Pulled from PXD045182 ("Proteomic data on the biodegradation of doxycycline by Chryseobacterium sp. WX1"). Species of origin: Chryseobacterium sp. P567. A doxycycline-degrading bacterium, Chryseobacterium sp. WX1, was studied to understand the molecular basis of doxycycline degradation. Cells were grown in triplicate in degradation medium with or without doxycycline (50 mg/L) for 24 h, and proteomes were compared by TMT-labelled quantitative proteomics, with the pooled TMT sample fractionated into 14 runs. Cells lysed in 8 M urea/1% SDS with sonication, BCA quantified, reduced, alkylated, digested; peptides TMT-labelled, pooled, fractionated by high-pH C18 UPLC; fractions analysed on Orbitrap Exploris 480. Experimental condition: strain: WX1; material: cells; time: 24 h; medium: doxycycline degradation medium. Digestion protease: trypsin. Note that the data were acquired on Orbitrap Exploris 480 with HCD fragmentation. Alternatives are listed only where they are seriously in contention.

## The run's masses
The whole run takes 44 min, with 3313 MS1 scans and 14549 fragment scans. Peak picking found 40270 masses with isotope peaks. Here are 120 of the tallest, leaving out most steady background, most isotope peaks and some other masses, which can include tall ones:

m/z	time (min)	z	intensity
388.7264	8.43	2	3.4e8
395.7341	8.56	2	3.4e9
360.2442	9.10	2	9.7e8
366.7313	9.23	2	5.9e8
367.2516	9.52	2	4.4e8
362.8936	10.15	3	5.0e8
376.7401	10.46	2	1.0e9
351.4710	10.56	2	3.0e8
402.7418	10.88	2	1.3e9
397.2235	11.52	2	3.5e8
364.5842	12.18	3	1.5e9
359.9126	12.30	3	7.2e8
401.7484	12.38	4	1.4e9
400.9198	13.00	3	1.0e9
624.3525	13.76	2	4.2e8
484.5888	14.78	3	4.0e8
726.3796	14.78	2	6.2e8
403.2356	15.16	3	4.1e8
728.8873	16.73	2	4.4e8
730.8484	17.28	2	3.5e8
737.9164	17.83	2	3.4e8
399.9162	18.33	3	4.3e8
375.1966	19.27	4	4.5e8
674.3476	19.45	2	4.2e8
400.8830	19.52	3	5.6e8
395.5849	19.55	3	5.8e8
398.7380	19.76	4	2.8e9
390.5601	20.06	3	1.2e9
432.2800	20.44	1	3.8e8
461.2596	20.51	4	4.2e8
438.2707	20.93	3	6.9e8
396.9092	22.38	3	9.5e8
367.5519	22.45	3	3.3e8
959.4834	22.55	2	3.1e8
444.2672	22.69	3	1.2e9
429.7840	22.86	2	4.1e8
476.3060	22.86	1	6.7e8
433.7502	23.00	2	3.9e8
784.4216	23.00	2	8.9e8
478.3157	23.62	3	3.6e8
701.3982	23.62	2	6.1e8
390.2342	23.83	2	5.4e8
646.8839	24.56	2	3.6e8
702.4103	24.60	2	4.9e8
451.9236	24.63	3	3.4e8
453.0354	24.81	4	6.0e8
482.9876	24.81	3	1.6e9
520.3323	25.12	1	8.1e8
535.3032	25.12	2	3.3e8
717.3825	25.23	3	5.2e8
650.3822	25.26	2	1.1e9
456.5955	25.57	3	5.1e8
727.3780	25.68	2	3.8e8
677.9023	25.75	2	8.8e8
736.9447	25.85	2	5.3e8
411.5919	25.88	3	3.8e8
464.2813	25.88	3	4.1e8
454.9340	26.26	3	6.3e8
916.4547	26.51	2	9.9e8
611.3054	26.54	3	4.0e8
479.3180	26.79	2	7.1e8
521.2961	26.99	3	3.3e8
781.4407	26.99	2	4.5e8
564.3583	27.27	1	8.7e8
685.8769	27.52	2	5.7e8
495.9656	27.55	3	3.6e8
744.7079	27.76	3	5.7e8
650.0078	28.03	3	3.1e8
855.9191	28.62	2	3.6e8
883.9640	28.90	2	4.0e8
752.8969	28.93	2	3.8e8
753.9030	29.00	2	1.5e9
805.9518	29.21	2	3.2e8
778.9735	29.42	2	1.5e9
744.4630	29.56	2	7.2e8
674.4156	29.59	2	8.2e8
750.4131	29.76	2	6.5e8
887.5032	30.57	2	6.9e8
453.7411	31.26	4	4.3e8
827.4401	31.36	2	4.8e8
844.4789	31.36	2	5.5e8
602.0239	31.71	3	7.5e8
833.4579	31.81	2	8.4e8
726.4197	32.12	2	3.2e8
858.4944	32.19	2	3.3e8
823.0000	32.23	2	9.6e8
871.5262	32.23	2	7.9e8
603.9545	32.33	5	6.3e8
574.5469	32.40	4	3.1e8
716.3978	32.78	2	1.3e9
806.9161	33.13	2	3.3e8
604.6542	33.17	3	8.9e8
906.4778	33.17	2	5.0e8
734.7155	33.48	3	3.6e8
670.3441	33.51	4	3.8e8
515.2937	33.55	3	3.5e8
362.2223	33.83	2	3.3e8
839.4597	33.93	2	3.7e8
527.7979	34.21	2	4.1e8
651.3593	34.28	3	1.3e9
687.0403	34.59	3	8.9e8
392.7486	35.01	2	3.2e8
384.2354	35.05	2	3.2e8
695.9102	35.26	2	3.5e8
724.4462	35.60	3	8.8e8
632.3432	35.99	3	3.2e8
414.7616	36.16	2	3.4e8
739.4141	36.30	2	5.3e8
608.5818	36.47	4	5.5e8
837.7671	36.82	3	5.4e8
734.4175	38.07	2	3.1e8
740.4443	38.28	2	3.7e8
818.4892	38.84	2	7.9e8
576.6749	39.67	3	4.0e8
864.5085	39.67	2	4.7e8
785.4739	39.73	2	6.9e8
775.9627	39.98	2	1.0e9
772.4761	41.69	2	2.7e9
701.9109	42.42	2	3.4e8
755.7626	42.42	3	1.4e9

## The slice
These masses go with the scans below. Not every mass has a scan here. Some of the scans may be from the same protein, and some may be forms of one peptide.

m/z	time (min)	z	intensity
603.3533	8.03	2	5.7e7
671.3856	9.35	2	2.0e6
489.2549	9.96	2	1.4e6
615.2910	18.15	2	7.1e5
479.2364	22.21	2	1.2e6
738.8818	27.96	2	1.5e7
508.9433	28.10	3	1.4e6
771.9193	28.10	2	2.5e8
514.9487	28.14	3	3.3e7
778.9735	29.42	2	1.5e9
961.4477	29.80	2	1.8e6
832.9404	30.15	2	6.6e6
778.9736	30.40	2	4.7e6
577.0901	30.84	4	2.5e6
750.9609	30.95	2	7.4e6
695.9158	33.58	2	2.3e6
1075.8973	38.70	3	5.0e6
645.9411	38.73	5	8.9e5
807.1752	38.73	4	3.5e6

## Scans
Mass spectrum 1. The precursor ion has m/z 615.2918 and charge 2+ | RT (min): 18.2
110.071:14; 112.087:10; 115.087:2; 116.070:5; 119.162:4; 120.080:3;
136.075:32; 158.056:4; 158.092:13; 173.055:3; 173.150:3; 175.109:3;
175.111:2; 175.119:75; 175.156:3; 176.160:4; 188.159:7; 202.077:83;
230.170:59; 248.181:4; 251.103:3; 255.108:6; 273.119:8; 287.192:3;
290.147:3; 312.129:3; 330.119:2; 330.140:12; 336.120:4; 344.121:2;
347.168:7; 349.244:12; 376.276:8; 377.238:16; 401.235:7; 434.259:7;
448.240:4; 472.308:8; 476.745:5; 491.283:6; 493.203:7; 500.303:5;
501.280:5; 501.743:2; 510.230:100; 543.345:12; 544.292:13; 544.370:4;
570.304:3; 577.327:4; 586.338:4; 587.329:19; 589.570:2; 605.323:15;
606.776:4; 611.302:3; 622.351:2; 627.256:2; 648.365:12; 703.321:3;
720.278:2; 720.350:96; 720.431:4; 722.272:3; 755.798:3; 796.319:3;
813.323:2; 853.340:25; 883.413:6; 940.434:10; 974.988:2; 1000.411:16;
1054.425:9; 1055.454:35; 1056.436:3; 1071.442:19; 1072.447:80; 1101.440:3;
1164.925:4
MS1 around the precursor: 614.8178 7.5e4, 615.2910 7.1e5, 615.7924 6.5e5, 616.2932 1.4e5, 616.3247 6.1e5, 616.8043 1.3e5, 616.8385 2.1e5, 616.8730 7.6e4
Peak identities: 175.119 [y1]; 290.147 [y2]; 347.168 [y3]; 510.230 [y4]; 796.319 [y7]; 853.340 [y8]; 377.238 [b1]; 434.259 [b2]; 491.283 [b3]; 605.323 [b4]; 720.350 [b5]; 883.413 [b6]; 940.434 [b7]; 1055.454 [b8]; 158.092 [y1-NH3]; 273.119 [y2-NH3]; 330.140 [y3-NH3]; 493.203 [y4-NH3]; 722.272 [y6-NH3]; 703.321 [b5-NH3]; 349.244 [a1]; 577.327 [a4]; 606.776 [parent-NH3++]; 173.055 [internal-GD]; 336.120 [internal-DYG]; 344.121 [internal-GGND]; 112.087 [imm(R-NH3)]; 120.080 [imm(F)]; 136.075 [imm(Y)]; 230.170 [tag ion]
Top candidate: [TMT6plex]-FGGNDYGDR [99%]

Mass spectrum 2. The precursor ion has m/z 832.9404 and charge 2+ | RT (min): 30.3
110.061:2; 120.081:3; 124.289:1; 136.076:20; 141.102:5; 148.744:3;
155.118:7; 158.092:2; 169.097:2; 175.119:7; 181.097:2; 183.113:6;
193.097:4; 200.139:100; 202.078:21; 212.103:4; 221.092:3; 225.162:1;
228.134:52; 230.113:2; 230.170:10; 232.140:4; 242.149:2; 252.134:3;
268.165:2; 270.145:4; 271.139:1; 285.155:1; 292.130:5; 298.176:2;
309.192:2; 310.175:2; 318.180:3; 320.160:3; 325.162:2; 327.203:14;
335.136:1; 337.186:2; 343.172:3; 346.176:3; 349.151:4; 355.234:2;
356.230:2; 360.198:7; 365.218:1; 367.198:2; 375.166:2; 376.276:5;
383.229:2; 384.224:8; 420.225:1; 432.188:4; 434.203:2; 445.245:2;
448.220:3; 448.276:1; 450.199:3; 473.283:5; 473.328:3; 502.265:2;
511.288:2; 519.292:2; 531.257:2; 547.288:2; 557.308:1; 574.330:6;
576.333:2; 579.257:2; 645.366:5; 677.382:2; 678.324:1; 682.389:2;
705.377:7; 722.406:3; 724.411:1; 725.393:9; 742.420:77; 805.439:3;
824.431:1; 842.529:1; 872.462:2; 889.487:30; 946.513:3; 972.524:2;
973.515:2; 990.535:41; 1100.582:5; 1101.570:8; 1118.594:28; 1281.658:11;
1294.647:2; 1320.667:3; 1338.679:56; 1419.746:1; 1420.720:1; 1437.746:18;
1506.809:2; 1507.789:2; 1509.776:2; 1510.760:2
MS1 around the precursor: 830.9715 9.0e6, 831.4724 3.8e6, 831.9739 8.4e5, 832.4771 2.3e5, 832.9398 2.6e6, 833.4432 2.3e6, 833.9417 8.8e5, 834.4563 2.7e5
Peak identities: 175.119 [y1]; 232.140 [y2]; 360.198 [y3]; 473.283 [y4]; 574.330 [y5]; 645.366 [y6]; 742.420 [y7]; 889.487 [y8]; 445.245 [y8++]; 990.535 [y9]; 1118.594 [y10]; 1281.658 [y11]; 1338.679 [y12]; 1437.746 [y13]; 228.134 [b2]; 327.203 [b3]; 384.224 [b4]; 547.288 [b5]; 158.092 [y1-NH3]; 343.172 [y3-NH3]; 557.308 [y5-NH3]; 724.411 [y7-H2O]; 725.393 [y7-NH3]; 872.462 [y8-NH3]; 972.524 [y9-H2O]; 973.515 [y9-NH3]; 1100.582 [y10-H2O]; 1101.570 [y10-NH3]; 1320.667 [y12-H2O]; 1419.746 [y13-H2O]; 1420.720 [y13-NH3]; 309.192 [b3-H2O]; 310.175 [b3-NH3]; 367.198 [b4-NH3]; 200.139 [a2]; 356.230 [a4]; 519.292 [a5]; 824.431 [parent-NH3++]; 141.102 [internal-PA-CO]; 169.097 [internal-PA]; 193.097 [internal-GY-CO]; 212.103 [internal-QT-H2O]; 221.092 [internal-GY]; 230.113 [internal-QT]; 242.149 [internal-IQ]; 252.134 [internal-PAT-H2O]; 270.145 [internal-PAT]; 292.130 [internal-YQ]; 320.160 [internal-VGY]; 346.176 [internal-TFP]; 349.151 [internal-GYQ]; 383.229 [internal-PATI]; 448.220 [internal-VGYQ]; 450.199 [internal-GYQT]; 511.288 [internal-PATIQ]; 120.081 [imm(F)]; 136.076 [imm(Y)]
Top candidate: NIVGYQTFPATIQGR [99%]

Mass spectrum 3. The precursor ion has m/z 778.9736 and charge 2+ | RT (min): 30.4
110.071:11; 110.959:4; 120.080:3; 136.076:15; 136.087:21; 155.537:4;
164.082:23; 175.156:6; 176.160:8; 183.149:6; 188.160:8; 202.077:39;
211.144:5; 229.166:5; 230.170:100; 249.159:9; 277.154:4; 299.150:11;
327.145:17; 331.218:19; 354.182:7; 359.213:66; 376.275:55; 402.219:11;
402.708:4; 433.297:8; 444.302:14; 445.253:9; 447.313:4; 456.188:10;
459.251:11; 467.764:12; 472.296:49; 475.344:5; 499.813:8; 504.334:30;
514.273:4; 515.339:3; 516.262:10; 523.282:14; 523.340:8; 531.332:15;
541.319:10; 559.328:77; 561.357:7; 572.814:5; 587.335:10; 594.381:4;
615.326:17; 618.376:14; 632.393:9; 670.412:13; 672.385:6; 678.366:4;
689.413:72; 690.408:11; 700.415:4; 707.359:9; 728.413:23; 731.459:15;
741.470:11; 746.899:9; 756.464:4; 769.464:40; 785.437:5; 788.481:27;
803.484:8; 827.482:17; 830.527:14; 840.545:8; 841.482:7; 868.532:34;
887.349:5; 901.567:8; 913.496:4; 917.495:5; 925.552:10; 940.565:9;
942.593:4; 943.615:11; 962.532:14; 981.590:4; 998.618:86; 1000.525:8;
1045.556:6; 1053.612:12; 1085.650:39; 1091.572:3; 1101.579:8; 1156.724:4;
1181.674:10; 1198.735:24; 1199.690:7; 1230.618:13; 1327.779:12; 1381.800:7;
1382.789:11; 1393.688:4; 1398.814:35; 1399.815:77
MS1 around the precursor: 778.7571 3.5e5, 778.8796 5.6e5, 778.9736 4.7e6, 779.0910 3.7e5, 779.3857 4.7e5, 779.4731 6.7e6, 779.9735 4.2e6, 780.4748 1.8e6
Peak identities: 376.275 [y1]; 504.334 [y2]; 632.393 [y3]; 689.413 [y4]; 788.481 [y5]; 901.567 [y6]; 998.618 [y7]; 499.813 [y7++]; 1085.650 [y8]; 1198.735 [y9]; 359.213 [b1]; 472.296 [b2]; 559.328 [b3]; 769.464 [b5]; 868.532 [b6]; 925.552 [b7]; 1053.612 [b8]; 1181.674 [b9]; 672.385 [y4-NH3]; 981.590 [y7-NH3]; 541.319 [b3-H2O]; 331.218 [a1]; 444.302 [a2]; 531.332 [a3]; 741.470 [a5]; 183.149 [internal-PL-CO]; 211.144 [internal-PL]; 230.170 [tag ion]
Top candidate: [TMT6plex]-ELSPLVGQQK[TMT6plex] [99%]

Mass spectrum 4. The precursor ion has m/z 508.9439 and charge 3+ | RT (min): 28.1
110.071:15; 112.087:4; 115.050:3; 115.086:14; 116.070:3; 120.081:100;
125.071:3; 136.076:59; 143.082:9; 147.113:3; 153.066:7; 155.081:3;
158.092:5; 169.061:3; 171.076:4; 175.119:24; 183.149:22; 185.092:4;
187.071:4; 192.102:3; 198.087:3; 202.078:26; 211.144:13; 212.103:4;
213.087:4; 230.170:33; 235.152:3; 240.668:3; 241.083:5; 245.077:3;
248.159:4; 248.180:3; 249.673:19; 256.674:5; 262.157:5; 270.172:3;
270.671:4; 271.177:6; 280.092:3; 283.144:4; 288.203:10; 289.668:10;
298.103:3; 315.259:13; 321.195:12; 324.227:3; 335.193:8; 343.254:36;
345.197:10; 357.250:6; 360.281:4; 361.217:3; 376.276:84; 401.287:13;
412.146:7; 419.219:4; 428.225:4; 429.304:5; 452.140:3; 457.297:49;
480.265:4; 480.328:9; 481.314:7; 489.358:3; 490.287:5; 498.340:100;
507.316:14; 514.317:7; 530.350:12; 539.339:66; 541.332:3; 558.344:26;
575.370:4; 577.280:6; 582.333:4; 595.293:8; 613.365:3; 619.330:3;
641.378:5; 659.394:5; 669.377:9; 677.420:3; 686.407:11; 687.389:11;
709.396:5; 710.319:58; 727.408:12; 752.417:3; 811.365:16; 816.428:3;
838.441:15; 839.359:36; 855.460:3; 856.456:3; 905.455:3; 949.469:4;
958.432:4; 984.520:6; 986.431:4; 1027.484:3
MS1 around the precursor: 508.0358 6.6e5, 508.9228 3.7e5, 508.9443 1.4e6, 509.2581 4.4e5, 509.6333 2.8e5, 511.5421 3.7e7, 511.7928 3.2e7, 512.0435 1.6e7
Peak identities: 175.119 [y1]; 288.203 [y2]; 401.287 [y3]; 498.340 [y4]; 249.673 [y4++]; 613.365 [y5]; 727.408 [y7]; 838.441 [y8]; 343.254 [b1]; 457.297 [b2]; 558.344 [b3]; 687.389 [b4]; 1027.484 [b8]; 158.092 [y1-NH3]; 271.177 [y2-NH3]; 480.328 [y4-H2O]; 481.314 [y4-NH3]; 709.396 [y7-H2O]; 949.469 [y9-H2O]; 669.377 [b4-H2O]; 315.259 [a1]; 429.304 [a2]; 530.350 [a3]; 659.394 [a4]; 280.092 [internal-EE[Dehydrated]G-H2O]; 298.103 [internal-EE[Dehydrated]G]; 324.227 [internal-PLL]; 112.087 [imm(R-NH3)]; 230.170 [tag ion]
Top candidate: [TMT6plex]-INTEE[Dehydrated]GGDPLLR [45%]; else [TMT6plex]-INTE[Dehydrated]EGGDPLLR [40%]; else something else [15%]
The fragments leave the site open.

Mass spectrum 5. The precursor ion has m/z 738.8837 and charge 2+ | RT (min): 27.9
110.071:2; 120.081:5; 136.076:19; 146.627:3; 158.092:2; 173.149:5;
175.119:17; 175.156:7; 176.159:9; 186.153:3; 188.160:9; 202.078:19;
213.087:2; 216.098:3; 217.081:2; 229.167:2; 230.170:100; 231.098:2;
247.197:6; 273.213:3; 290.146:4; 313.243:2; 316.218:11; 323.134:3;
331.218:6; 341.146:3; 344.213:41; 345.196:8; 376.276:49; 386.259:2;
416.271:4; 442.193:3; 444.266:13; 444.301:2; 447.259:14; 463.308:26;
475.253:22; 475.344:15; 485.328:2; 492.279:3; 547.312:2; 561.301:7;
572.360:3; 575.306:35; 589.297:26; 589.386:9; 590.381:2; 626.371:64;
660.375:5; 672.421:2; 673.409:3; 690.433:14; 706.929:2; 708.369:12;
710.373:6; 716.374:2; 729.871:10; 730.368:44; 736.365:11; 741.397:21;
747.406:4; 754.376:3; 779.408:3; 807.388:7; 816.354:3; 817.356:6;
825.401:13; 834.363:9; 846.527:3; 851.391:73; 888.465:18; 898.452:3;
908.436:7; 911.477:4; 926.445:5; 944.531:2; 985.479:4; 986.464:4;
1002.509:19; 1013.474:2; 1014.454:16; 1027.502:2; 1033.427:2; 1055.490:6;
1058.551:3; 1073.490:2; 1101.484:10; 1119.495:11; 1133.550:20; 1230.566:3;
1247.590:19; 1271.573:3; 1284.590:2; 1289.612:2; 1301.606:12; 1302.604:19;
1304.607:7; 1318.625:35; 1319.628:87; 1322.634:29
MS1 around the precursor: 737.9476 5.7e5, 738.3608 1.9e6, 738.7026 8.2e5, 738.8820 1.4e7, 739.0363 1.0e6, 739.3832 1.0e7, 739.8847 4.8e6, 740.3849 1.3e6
Peak identities: 376.276 [y1]; 463.308 [y2]; 626.371 [y3]; 741.397 [y4]; 888.465 [y5]; 1002.509 [y6]; 1133.550 [y7]; 344.213 [b1]; 475.253 [b2]; 589.297 [b3]; 736.365 [b4]; 851.391 [b5]; 1014.454 [b6]; 1101.484 [b7]; 985.479 [y6-NH3]; 834.363 [b5-NH3]; 316.218 [a1]; 447.259 [a2]; 561.301 [a3]; 708.369 [a4]; 986.464 [a6]; 1073.490 [a7]; 729.871 [parent-H2O++]; 730.368 [parent-NH3++]; 120.081 [imm(F)]; 136.076 [imm(Y)]; 230.170 [tag ion]
Top candidate: [TMT6plex]-NMNFDYSK[TMT6plex] [99%]

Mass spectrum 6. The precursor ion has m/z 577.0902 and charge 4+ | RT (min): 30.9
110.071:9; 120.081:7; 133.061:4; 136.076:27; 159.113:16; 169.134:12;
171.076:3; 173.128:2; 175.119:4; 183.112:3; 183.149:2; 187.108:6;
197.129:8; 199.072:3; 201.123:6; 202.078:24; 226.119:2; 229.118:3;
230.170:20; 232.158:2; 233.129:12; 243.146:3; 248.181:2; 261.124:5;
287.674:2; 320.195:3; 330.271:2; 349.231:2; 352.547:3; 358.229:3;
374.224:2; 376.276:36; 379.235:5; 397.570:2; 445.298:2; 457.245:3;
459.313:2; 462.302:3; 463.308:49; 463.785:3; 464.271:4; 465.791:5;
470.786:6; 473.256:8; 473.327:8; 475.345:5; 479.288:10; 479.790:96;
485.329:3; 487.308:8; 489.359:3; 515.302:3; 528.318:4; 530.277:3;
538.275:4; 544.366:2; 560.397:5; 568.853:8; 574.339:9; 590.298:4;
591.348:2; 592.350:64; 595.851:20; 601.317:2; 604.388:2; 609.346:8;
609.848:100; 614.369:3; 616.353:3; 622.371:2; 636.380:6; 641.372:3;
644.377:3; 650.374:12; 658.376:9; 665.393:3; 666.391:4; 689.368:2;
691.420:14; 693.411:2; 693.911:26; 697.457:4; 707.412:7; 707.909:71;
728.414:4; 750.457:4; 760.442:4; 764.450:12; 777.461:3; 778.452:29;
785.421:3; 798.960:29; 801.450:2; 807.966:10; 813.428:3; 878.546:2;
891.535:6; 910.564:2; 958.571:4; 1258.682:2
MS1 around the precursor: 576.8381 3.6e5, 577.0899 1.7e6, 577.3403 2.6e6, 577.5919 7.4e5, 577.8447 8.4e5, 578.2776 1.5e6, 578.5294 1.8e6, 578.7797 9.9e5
Peak identities: 376.276 [y1]; 463.308 [y2]; 232.158 [y2++]; 592.350 [y3]; 691.420 [y4]; 778.452 [y5]; 891.535 [y6]; 358.229 [b1]; 473.256 [b2]; 530.277 [b3]; 601.317 [b4]; 958.571 [b5]; 479.790 [b5++]; 528.318 [b6++]; 609.848 [b7++]; 658.376 [b8++]; 707.909 [b9++]; 764.450 [b10++]; 807.966 [b11++]; 445.298 [y2-H2O]; 574.339 [y3-H2O]; 287.674 [y3-H2O++]; 760.442 [y5-H2O]; 470.786 [b5-H2O++]; 798.960 [b11-H2O++]; 159.113 [internal-SV-CO]; 169.134 [internal-PV-CO]; 173.128 [internal-IS-CO]; 183.112 [internal-IS-H2O]; 187.108 [internal-SV]; 197.129 [internal-PV]; 201.123 [internal-IS]; 229.118 [internal-VE]; 233.129 [internal-PY-CO]; 261.124 [internal-PY]; 457.245 [internal-PYPV]; 136.076 [imm(Y)]; 230.170 [tag ion]
Top candidate: [TMT6plex]-QDGAK[TMT6plex]PYPVISVESK[TMT6plex] [99%]
Likely interfering peptide: [TMT6plex]-GSIYYQNDPLGTAHAIK[TMT6plex] (4+), giving 374.224 [b2]; 487.308 [b3]; 489.359 [y2]; 560.397 [y3]; 650.374 [b4]; 697.457 [y4]

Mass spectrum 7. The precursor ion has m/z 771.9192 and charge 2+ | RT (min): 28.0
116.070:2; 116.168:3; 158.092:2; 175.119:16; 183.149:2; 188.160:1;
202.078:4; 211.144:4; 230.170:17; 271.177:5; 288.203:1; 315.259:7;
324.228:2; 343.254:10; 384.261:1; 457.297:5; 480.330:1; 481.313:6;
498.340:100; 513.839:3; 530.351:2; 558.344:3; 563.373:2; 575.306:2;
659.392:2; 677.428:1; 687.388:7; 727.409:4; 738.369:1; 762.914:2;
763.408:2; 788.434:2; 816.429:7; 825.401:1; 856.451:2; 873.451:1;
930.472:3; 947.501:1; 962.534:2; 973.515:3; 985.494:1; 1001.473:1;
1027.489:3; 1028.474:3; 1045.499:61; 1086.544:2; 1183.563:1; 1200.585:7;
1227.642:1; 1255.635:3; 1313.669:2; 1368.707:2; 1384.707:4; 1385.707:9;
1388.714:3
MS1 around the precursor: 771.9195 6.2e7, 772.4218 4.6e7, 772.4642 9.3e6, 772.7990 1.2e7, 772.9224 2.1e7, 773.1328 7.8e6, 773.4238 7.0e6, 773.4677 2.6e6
Peak identities: 175.119 [y1]; 288.203 [y2]; 498.340 [y4]; 727.409 [y7]; 856.451 [y8]; 985.494 [y9]; 1086.544 [y10]; 1200.585 [y11]; 343.254 [b1]; 457.297 [b2]; 558.344 [b3]; 687.388 [b4]; 816.429 [b5]; 873.451 [b6]; 930.472 [b7]; 1045.499 [b8]; 1255.635 [b10]; 158.092 [y1-NH3]; 271.177 [y2-NH3]; 384.261 [y3-NH3]; 480.330 [y4-H2O]; 481.313 [y4-NH3]; 1183.563 [y11-NH3]; 1027.489 [b8-H2O]; 1028.474 [b8-NH3]; 315.259 [a1]; 530.351 [a3]; 659.392 [a4]; 788.434 [a5]; 1227.642 [a10]; 762.914 [parent-H2O++]; 763.408 [parent-NH3++]; 183.149 [internal-PL-CO]; 211.144 [internal-PL]; 324.228 [internal-PLL]; 230.170 [tag ion]
Top candidate: [TMT6plex]-INTEEGGDPLLR [99%]

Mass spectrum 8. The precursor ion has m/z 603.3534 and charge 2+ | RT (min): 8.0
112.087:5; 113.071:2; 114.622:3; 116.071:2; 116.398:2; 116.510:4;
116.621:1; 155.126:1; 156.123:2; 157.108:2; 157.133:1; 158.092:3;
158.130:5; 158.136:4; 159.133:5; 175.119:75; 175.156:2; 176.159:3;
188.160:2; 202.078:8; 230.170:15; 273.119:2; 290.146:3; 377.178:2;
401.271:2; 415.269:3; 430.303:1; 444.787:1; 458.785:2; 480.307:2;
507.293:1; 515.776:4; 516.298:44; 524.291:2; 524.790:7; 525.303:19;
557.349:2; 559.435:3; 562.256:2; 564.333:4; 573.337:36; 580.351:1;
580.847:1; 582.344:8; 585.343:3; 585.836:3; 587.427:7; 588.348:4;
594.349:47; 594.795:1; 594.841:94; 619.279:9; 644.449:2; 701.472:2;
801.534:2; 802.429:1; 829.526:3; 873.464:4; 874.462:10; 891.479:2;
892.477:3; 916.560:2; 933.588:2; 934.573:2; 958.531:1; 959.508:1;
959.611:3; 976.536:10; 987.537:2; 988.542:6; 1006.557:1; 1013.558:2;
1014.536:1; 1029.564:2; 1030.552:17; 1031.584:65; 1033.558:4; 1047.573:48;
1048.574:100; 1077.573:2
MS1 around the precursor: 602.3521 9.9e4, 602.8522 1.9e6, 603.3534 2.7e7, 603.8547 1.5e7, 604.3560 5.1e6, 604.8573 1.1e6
Peak identities: 175.119 [y1]; 290.146 [y2]; 377.178 [y3]; 562.256 [y5]; 619.279 [y6]; 587.427 [b1]; 644.449 [b2]; 701.472 [b3]; 829.526 [b4]; 415.269 [b4++]; 916.560 [b5]; 458.785 [b5++]; 1031.584 [b6]; 516.298 [b6++]; 157.108 [y1-H2O]; 158.092 [y1-NH3]; 273.119 [y2-NH3]; 507.293 [b6-H2O++]; 559.435 [a1]; 801.534 [a4]; 594.349 [parent-H2O++]; 594.841 [parent-NH3++]; 112.087 [imm(R-NH3)]; 230.170 [tag ion]
Top candidate: [TMT6plex]-K[TMT6plex]GGQSDR [95%]

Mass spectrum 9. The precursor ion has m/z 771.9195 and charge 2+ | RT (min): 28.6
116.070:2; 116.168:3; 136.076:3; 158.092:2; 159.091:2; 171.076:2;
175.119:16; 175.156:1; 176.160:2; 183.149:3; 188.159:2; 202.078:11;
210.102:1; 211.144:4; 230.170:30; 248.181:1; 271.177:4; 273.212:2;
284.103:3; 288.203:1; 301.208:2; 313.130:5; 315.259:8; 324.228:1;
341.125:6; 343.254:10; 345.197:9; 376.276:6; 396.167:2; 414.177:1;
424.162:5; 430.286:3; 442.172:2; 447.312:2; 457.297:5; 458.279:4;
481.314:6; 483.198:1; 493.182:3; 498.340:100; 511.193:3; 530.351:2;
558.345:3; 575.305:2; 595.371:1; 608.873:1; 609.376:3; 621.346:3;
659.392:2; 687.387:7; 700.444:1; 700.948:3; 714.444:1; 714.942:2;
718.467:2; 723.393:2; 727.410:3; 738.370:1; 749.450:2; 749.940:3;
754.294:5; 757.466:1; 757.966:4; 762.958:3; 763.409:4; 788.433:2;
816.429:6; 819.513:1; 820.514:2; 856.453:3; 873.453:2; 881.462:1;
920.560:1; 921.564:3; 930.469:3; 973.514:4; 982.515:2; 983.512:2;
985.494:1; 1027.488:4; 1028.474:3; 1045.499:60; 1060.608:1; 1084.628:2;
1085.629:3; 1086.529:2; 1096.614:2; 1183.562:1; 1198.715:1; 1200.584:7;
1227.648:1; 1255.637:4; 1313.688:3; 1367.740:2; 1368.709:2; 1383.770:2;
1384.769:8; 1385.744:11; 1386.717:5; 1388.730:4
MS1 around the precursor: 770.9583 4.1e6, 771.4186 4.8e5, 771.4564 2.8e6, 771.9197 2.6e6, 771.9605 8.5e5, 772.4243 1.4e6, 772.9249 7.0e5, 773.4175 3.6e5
The same precursor as scan 7. Recurring here: that scan's b10, y1, y2, y4, y7, y8, y9 and y11.
Peak identities: 175.119 [y1]; 288.203 [y2]; 498.340 [y4]; 727.410 [y7]; 856.453 [y8]; 985.494 [y9]; 1200.584 [y11]; 343.254 [b1]; 457.297 [b2]; 558.345 [b3]; 687.387 [b4]; 816.429 [b5]; 873.453 [b6]; 930.469 [b7]; 1045.499 [b8]; 1255.637 [b10]; 1368.709 [b11]; 158.092 [y1-NH3]; 271.177 [y2-NH3]; 481.314 [y4-NH3]; 1183.562 [y11-NH3]; 1027.488 [b8-H2O]; 1028.474 [b8-NH3]; 315.259 [a1]; 530.351 [a3]; 659.392 [a4]; 788.433 [a5]; 1227.648 [a10]; 763.409 [parent-NH3++]; 183.149 [internal-PL-CO]; 211.144 [internal-PL]; 324.228 [internal-PLL]; 230.170 [tag ion]
Top candidate: [TMT6plex]-INTEEGGDPLLR [99%]
Likely interfering peptide: [TMT6plex]-DIYTTGTLAK[TMT6plex] (2+), giving 376.276 [y1]; 447.312 [y2]; 458.279 [b2]; 621.346 [b3]; 718.467 [y5]; 819.513 [y6]; 920.560 [y7]

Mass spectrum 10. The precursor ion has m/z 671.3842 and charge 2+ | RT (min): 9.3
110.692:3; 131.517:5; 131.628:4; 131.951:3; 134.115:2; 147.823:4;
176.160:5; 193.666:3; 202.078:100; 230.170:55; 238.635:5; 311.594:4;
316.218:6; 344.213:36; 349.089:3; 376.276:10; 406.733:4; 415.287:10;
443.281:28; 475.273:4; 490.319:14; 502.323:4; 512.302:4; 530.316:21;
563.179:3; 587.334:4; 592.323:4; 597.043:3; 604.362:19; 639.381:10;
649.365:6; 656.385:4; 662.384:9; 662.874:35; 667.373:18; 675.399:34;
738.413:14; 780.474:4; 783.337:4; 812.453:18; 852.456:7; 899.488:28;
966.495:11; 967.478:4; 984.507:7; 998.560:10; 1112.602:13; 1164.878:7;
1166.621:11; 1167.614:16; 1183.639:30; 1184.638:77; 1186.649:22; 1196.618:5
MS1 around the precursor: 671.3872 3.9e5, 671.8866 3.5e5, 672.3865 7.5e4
Peak identities: 376.276 [y1]; 490.319 [y2]; 604.362 [y3]; 675.399 [y4]; 812.453 [y5]; 406.733 [y5++]; 899.488 [y6]; 998.560 [y7]; 344.213 [b1]; 443.281 [b2]; 530.316 [b3]; 667.373 [b4]; 738.413 [b5]; 852.456 [b6]; 966.495 [b7]; 587.334 [y3-NH3]; 512.302 [b3-H2O]; 649.365 [b4-H2O]; 316.218 [a1]; 415.287 [a2]; 502.323 [a3]; 639.381 [a4]; 662.384 [parent-H2O++]; 662.874 [parent-NH3++]; 230.170 [tag ion]
Top candidate: [TMT6plex]-NVSHANNK[TMT6plex] [99%]

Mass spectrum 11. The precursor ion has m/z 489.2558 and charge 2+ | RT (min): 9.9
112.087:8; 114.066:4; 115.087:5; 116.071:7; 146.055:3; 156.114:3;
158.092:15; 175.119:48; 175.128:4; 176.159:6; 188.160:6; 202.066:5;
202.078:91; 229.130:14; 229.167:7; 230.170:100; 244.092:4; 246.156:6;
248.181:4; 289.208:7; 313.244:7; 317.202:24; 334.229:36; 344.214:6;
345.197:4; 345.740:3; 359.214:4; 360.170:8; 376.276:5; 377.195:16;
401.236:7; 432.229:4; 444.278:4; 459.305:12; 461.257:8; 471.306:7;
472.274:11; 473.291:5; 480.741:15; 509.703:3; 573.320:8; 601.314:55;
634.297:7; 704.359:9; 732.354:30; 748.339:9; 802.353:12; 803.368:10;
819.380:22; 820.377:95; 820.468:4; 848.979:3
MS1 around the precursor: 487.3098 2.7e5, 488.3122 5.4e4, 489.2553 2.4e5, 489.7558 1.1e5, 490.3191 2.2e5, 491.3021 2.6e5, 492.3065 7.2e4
Peak identities: 175.119 [y1]; 246.156 [y2]; 377.195 [y3]; 634.297 [y6]; 344.214 [b1]; 401.236 [b2]; 472.274 [b3]; 601.314 [b4]; 732.354 [b5]; 158.092 [y1-NH3]; 229.130 [y2-NH3]; 360.170 [y3-NH3]; 444.278 [a3]; 573.320 [a4]; 704.359 [a5]; 480.741 [parent-NH3++]; 112.087 [imm(R-NH3)]; 230.170 [tag ion]
Top candidate: [TMT6plex]-NGAEMAR [99%]

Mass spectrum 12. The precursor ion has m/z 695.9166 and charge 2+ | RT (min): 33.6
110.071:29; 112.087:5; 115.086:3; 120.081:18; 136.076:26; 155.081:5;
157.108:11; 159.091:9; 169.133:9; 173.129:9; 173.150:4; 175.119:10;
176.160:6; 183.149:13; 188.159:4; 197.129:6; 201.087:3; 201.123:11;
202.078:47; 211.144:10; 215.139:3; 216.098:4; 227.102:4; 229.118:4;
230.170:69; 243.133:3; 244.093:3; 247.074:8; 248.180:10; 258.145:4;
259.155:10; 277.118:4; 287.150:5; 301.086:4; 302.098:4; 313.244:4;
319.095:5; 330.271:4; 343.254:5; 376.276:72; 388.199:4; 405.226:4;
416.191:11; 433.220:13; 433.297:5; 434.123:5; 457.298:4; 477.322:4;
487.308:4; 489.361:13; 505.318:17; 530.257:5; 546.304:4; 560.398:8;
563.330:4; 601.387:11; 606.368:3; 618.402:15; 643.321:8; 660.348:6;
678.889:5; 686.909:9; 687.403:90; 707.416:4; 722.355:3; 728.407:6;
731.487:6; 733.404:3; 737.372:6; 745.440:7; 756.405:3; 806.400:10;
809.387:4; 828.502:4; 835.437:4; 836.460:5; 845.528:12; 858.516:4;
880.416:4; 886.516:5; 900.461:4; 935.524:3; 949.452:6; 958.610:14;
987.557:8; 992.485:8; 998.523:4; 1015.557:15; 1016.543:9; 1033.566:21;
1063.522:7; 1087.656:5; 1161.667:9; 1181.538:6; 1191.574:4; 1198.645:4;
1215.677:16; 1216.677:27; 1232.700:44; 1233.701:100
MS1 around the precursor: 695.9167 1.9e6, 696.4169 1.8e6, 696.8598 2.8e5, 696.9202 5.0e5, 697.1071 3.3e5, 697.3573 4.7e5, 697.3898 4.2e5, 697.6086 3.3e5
Peak identities: 376.276 [y1]; 505.318 [y2]; 618.402 [y3]; 731.487 [y4]; 845.528 [y5]; 958.610 [y6]; 1087.656 [y7]; 433.220 [b3]; 546.304 [b4]; 660.348 [b5]; 886.516 [b7]; 1015.557 [b8]; 487.308 [y2-H2O]; 828.502 [y5-NH3]; 287.150 [b2-NH3]; 416.191 [b3-NH3]; 643.321 [b5-NH3]; 756.405 [b6-NH3]; 998.523 [b8-NH3]; 405.226 [a3]; 858.516 [a7]; 987.557 [a8]; 686.909 [parent-H2O++]; 687.403 [parent-NH3++]; 112.087 [imm(R-NH3)]; 120.081 [imm(F)]; 230.170 [tag ion]
Top candidate: RFEINLLEK[TMT6plex] [99%]

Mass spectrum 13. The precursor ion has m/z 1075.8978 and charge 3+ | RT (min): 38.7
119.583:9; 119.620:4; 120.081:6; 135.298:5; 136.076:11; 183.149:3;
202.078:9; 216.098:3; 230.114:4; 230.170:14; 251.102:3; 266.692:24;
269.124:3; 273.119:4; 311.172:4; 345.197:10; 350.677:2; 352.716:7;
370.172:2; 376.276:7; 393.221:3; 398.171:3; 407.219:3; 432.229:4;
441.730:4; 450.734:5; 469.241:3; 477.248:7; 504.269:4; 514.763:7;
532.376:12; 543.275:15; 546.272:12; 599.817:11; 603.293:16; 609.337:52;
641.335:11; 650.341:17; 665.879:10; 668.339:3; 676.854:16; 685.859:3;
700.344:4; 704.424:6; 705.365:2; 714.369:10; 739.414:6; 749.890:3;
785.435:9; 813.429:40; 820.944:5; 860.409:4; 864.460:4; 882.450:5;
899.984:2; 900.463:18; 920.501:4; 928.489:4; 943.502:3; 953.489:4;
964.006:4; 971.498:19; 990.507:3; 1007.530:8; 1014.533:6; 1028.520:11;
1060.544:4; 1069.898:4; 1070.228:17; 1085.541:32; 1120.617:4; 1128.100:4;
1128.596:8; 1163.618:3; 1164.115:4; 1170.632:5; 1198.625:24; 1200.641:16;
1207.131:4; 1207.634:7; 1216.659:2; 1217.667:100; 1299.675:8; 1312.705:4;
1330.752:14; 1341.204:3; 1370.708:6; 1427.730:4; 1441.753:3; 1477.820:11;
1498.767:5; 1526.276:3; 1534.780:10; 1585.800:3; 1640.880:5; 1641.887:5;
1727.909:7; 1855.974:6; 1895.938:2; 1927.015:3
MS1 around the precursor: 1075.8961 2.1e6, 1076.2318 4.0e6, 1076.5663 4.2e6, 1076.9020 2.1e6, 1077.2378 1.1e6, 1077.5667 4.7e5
Peak identities: 376.276 [y1]; 532.376 [y2]; 266.692 [y2++]; 704.424 [y4]; 352.716 [y4++]; 920.501 [y6]; 1007.530 [y7]; 504.269 [y7++]; 1120.617 [y8]; 1217.667 [y9]; 609.337 [y9++]; 1330.752 [y10]; 665.879 [y10++]; 1477.820 [y11]; 739.414 [y11++]; 1640.880 [y12]; 820.944 [y12++]; 1727.909 [y13]; 864.460 [y13++]; 899.984 [y14++]; 1855.974 [y15]; 928.489 [y15++]; 1927.015 [y16]; 964.006 [y16++]; 1014.533 [y17++]; 1128.100 [y20++]; 1163.618 [y21++]; 1207.131 [y22++]; 345.197 [b1]; 432.229 [b2]; 546.272 [b3]; 603.293 [b4]; 700.344 [b5]; 813.429 [b6]; 900.463 [b7]; 971.498 [b8]; 1028.520 [b9]; 1085.541 [b10]; 1198.625 [b11]; 1299.675 [b12]; 1370.708 [b13]; 1427.730 [b14]; 1498.767 [b15]; 1585.800 [b16]; 1895.938 [b18]; 990.507 [y7-NH3]; 1200.641 [y9-NH3]; 882.450 [b7-H2O]; 953.489 [b8-H2O]; 785.435 [a6]; 943.502 [a8]; 1170.632 [a11]; 1069.898 [parent-H2O+++]; 1070.228 [parent-NH3+++]; 216.098 [internal-SAG]; 230.114 [internal-TAG]; 251.102 [internal-SY]; 269.124 [internal-NGP]; 273.119 [internal-SAGG]; 398.171 [internal-SYF]; 120.081 [imm(F)]; 136.076 [imm(Y)]; 230.170 [tag ion]; 1128.596 [y20++ iso1]; 1164.115 [y21++ iso1]; 1207.634 [y22++ iso1]; 1641.887 [y12 iso1]
Top candidate: [TMT6plex]-DSNGPISAGGITAGASYFIPLSSEGDRK[TMT6plex] [99%]

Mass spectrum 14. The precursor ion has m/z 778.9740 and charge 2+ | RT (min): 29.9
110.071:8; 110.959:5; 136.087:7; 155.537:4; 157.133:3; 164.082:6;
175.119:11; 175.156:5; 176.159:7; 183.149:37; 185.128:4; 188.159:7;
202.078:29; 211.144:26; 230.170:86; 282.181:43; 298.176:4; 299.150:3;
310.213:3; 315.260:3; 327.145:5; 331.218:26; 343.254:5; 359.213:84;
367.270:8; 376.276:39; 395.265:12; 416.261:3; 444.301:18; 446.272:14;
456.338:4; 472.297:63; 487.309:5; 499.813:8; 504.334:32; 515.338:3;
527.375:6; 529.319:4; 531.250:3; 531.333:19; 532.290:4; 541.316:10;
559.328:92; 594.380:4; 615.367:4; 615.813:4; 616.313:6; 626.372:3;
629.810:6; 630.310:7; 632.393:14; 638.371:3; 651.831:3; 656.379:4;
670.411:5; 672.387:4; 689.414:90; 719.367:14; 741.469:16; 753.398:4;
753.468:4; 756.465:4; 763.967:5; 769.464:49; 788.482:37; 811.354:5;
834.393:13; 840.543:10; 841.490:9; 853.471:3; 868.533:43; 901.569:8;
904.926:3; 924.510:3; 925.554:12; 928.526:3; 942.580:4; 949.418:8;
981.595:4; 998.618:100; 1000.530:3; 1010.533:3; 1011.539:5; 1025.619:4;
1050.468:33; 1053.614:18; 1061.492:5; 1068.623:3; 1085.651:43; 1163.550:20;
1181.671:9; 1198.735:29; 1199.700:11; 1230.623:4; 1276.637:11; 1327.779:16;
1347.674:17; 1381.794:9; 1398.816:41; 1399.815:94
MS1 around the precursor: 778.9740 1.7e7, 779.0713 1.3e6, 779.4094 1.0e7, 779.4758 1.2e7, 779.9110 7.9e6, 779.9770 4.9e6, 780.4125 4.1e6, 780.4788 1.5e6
The same precursor as scan 3. Shared peaks include that scan's y3, y4, y5, y6, y7, y7++, y8 and y9.
Peak identities: 376.276 [y1]; 504.334 [y2]; 632.393 [y3]; 689.414 [y4]; 788.482 [y5]; 901.569 [y6]; 998.618 [y7]; 499.813 [y7++]; 1085.651 [y8]; 1198.735 [y9]; 359.213 [b1]; 472.297 [b2]; 559.328 [b3]; 656.379 [b4]; 769.464 [b5]; 868.533 [b6]; 925.554 [b7]; 1053.614 [b8]; 1181.671 [b9]; 487.309 [y2-NH3]; 615.367 [y3-NH3]; 672.387 [y4-NH3]; 981.595 [y7-NH3]; 1068.623 [y8-NH3]; 541.316 [b3-H2O]; 638.371 [b4-H2O]; 331.218 [a1]; 444.301 [a2]; 531.333 [a3]; 741.469 [a5]; 840.543 [a6]; 1025.619 [a8]; 183.149 [internal-PL-CO]; 211.144 [internal-PL]; 298.176 [internal-LSP]; 310.213 [internal-PLV]; 230.170 [tag ion]
Top candidate: [TMT6plex]-ELSPLVGQQK[TMT6plex] [99%]

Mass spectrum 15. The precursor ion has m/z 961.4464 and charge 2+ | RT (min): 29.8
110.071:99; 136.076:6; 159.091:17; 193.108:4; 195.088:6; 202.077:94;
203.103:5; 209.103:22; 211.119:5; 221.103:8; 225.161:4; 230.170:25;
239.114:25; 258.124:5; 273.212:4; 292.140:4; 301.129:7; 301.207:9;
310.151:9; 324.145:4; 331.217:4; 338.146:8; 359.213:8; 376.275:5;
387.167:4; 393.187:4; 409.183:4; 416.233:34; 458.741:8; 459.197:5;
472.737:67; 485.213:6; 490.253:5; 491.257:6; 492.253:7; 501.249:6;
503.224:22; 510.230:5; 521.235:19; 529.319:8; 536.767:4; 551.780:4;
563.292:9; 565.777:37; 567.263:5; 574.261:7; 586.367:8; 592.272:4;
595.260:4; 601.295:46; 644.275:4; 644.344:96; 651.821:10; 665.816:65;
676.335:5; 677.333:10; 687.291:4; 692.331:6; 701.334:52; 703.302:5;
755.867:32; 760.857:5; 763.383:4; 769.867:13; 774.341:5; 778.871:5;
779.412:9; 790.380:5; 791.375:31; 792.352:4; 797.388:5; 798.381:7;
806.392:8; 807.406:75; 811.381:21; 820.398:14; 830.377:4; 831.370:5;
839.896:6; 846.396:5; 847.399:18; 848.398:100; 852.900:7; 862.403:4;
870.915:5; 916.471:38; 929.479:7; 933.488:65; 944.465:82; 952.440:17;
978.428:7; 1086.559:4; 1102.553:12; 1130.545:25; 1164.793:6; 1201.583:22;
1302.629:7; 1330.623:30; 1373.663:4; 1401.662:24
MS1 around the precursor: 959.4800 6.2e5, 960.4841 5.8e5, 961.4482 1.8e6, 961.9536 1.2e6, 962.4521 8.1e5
Peak identities: 521.235 [y4]; 592.272 [y5]; 792.352 [y7]; 978.428 [y8]; 301.207 [b1]; 416.233 [b2]; 529.319 [b3]; 644.344 [b4]; 807.406 [b5]; 944.465 [b6]; 1130.545 [b7]; 565.777 [b7++]; 1201.583 [b8]; 601.295 [b8++]; 1330.623 [b9]; 665.816 [b9++]; 1401.662 [b10]; 701.334 [b10++]; 769.867 [b11++]; 870.915 [b13++]; 503.224 [y4-H2O]; 574.261 [y5-H2O]; 703.302 [y6-H2O]; 774.341 [y7-H2O]; 692.331 [b10-H2O++]; 760.857 [b11-H2O++]; 811.381 [b12-H2O++]; 273.212 [a1]; 779.412 [a5]; 916.471 [a6]; 1102.553 [a7]; 1302.629 [a9]; 1373.663 [a10]; 952.440 [parent-H2O++]; 203.103 [internal-TT]; 209.103 [internal-AH]; 211.119 [internal-HT-CO]; 221.103 [internal-HT-H2O]; 239.114 [internal-HT]; 258.124 [internal-WA]; 292.140 [internal-AHT-H2O]; 301.129 [internal-YH]; 310.151 [internal-AHT]; 324.145 [internal-HW]; 338.146 [internal-EAH]; 387.167 [internal-WAE]; 409.183 [internal-AEAH]; 110.071 [imm(H)]; 136.076 [imm(Y)]; 159.091 [imm(W)]; 230.170 [tag ion]
Top candidate: [TMT6plex]-ADIDYHWAEAHTTY [99%]

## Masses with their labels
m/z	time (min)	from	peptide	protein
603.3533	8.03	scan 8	[TMT6plex]-K[TMT6plex]GGQSDR	rpsC
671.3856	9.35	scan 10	[TMT6plex]-NVSHANNK[TMT6plex]	rpmB
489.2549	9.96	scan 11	[TMT6plex]-NGAEMAR	rpsC
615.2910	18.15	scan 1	[TMT6plex]-FGGNDYGDR	rpsC
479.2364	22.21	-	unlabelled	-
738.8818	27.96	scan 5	[TMT6plex]-NMNFDYSK[TMT6plex]	Type IX secretion system membrane protein PorP/SprF (A0A411DPK8)
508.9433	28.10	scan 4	[TMT6plex]-INTEE[Dehydrated]GGDPLLR (site uncertain)	Type IX secretion system membrane protein PorP/SprF (A0A411DPK8)
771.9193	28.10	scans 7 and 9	[TMT6plex]-INTEEGGDPLLR	Type IX secretion system membrane protein PorP/SprF (A0A411DPK8)
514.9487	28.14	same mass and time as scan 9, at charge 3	[TMT6plex]-INTEEGGDPLLR	Type IX secretion system membrane protein PorP/SprF (A0A411DPK8)
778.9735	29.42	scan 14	[TMT6plex]-ELSPLVGQQK[TMT6plex]	rpsC
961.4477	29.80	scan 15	[TMT6plex]-ADIDYHWAEAHTTY	rpsC
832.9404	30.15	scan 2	NIVGYQTFPATIQGR	Efflux RND transporter periplasmic adaptor subunit (A0A411DTL4)
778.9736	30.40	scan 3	[TMT6plex]-ELSPLVGQQK[TMT6plex]	rpsC
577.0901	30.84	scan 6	[TMT6plex]-QDGAK[TMT6plex]PYPVISVESK[TMT6plex]	Efflux RND transporter periplasmic adaptor subunit (A0A411DTL4)
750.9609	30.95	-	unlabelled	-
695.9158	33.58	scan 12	RFEINLLEK[TMT6plex]	rpmB
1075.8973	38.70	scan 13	[TMT6plex]-DSNGPISAGGITAGASYFIPLSSEGDRK[TMT6plex]	Type IX secretion system membrane protein PorP/SprF (A0A411DPK8)
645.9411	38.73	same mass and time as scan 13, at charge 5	[TMT6plex]-DSNGPISAGGITAGASYFIPLSSEGDRK[TMT6plex]	Type IX secretion system membrane protein PorP/SprF (A0A411DPK8)
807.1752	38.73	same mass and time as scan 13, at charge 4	[TMT6plex]-DSNGPISAGGITAGASYFIPLSSEGDRK[TMT6plex]	Type IX secretion system membrane protein PorP/SprF (A0A411DPK8)

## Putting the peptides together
- Scans 1, 3, 8, 11, 14 and 15: 5 peptides of Small ribosomal subunit protein uS3 (rpsC, A0A1Z3W7F5, Chryseobacterium indologenes). These scans cover residues 23-31, 157-163, 179-192 and 211-227 of its 249 residues.
- Scans 2 and 6: 2 peptides of Efflux RND transporter periplasmic adaptor subunit (EU348_22140, A0A411DTL4, Chryseobacterium indologenes). These scans cover residues 25-54 of its 395 residues.
- Scans 4, 5, 7, 9 and 13: 3 peptides of Type IX secretion system membrane protein PorP/SprF (EU348_14020, A0A411DPK8, Chryseobacterium indologenes). These scans cover residues 89-116 and 129-148 of its 316 residues.
- Scans 10 and 12: 2 peptides of Large ribosomal subunit protein bL28 (rpmB, A0A1Z3W4J5, Chryseobacterium indologenes). These scans cover residues 17-24 and 28-36 of its 80 residues.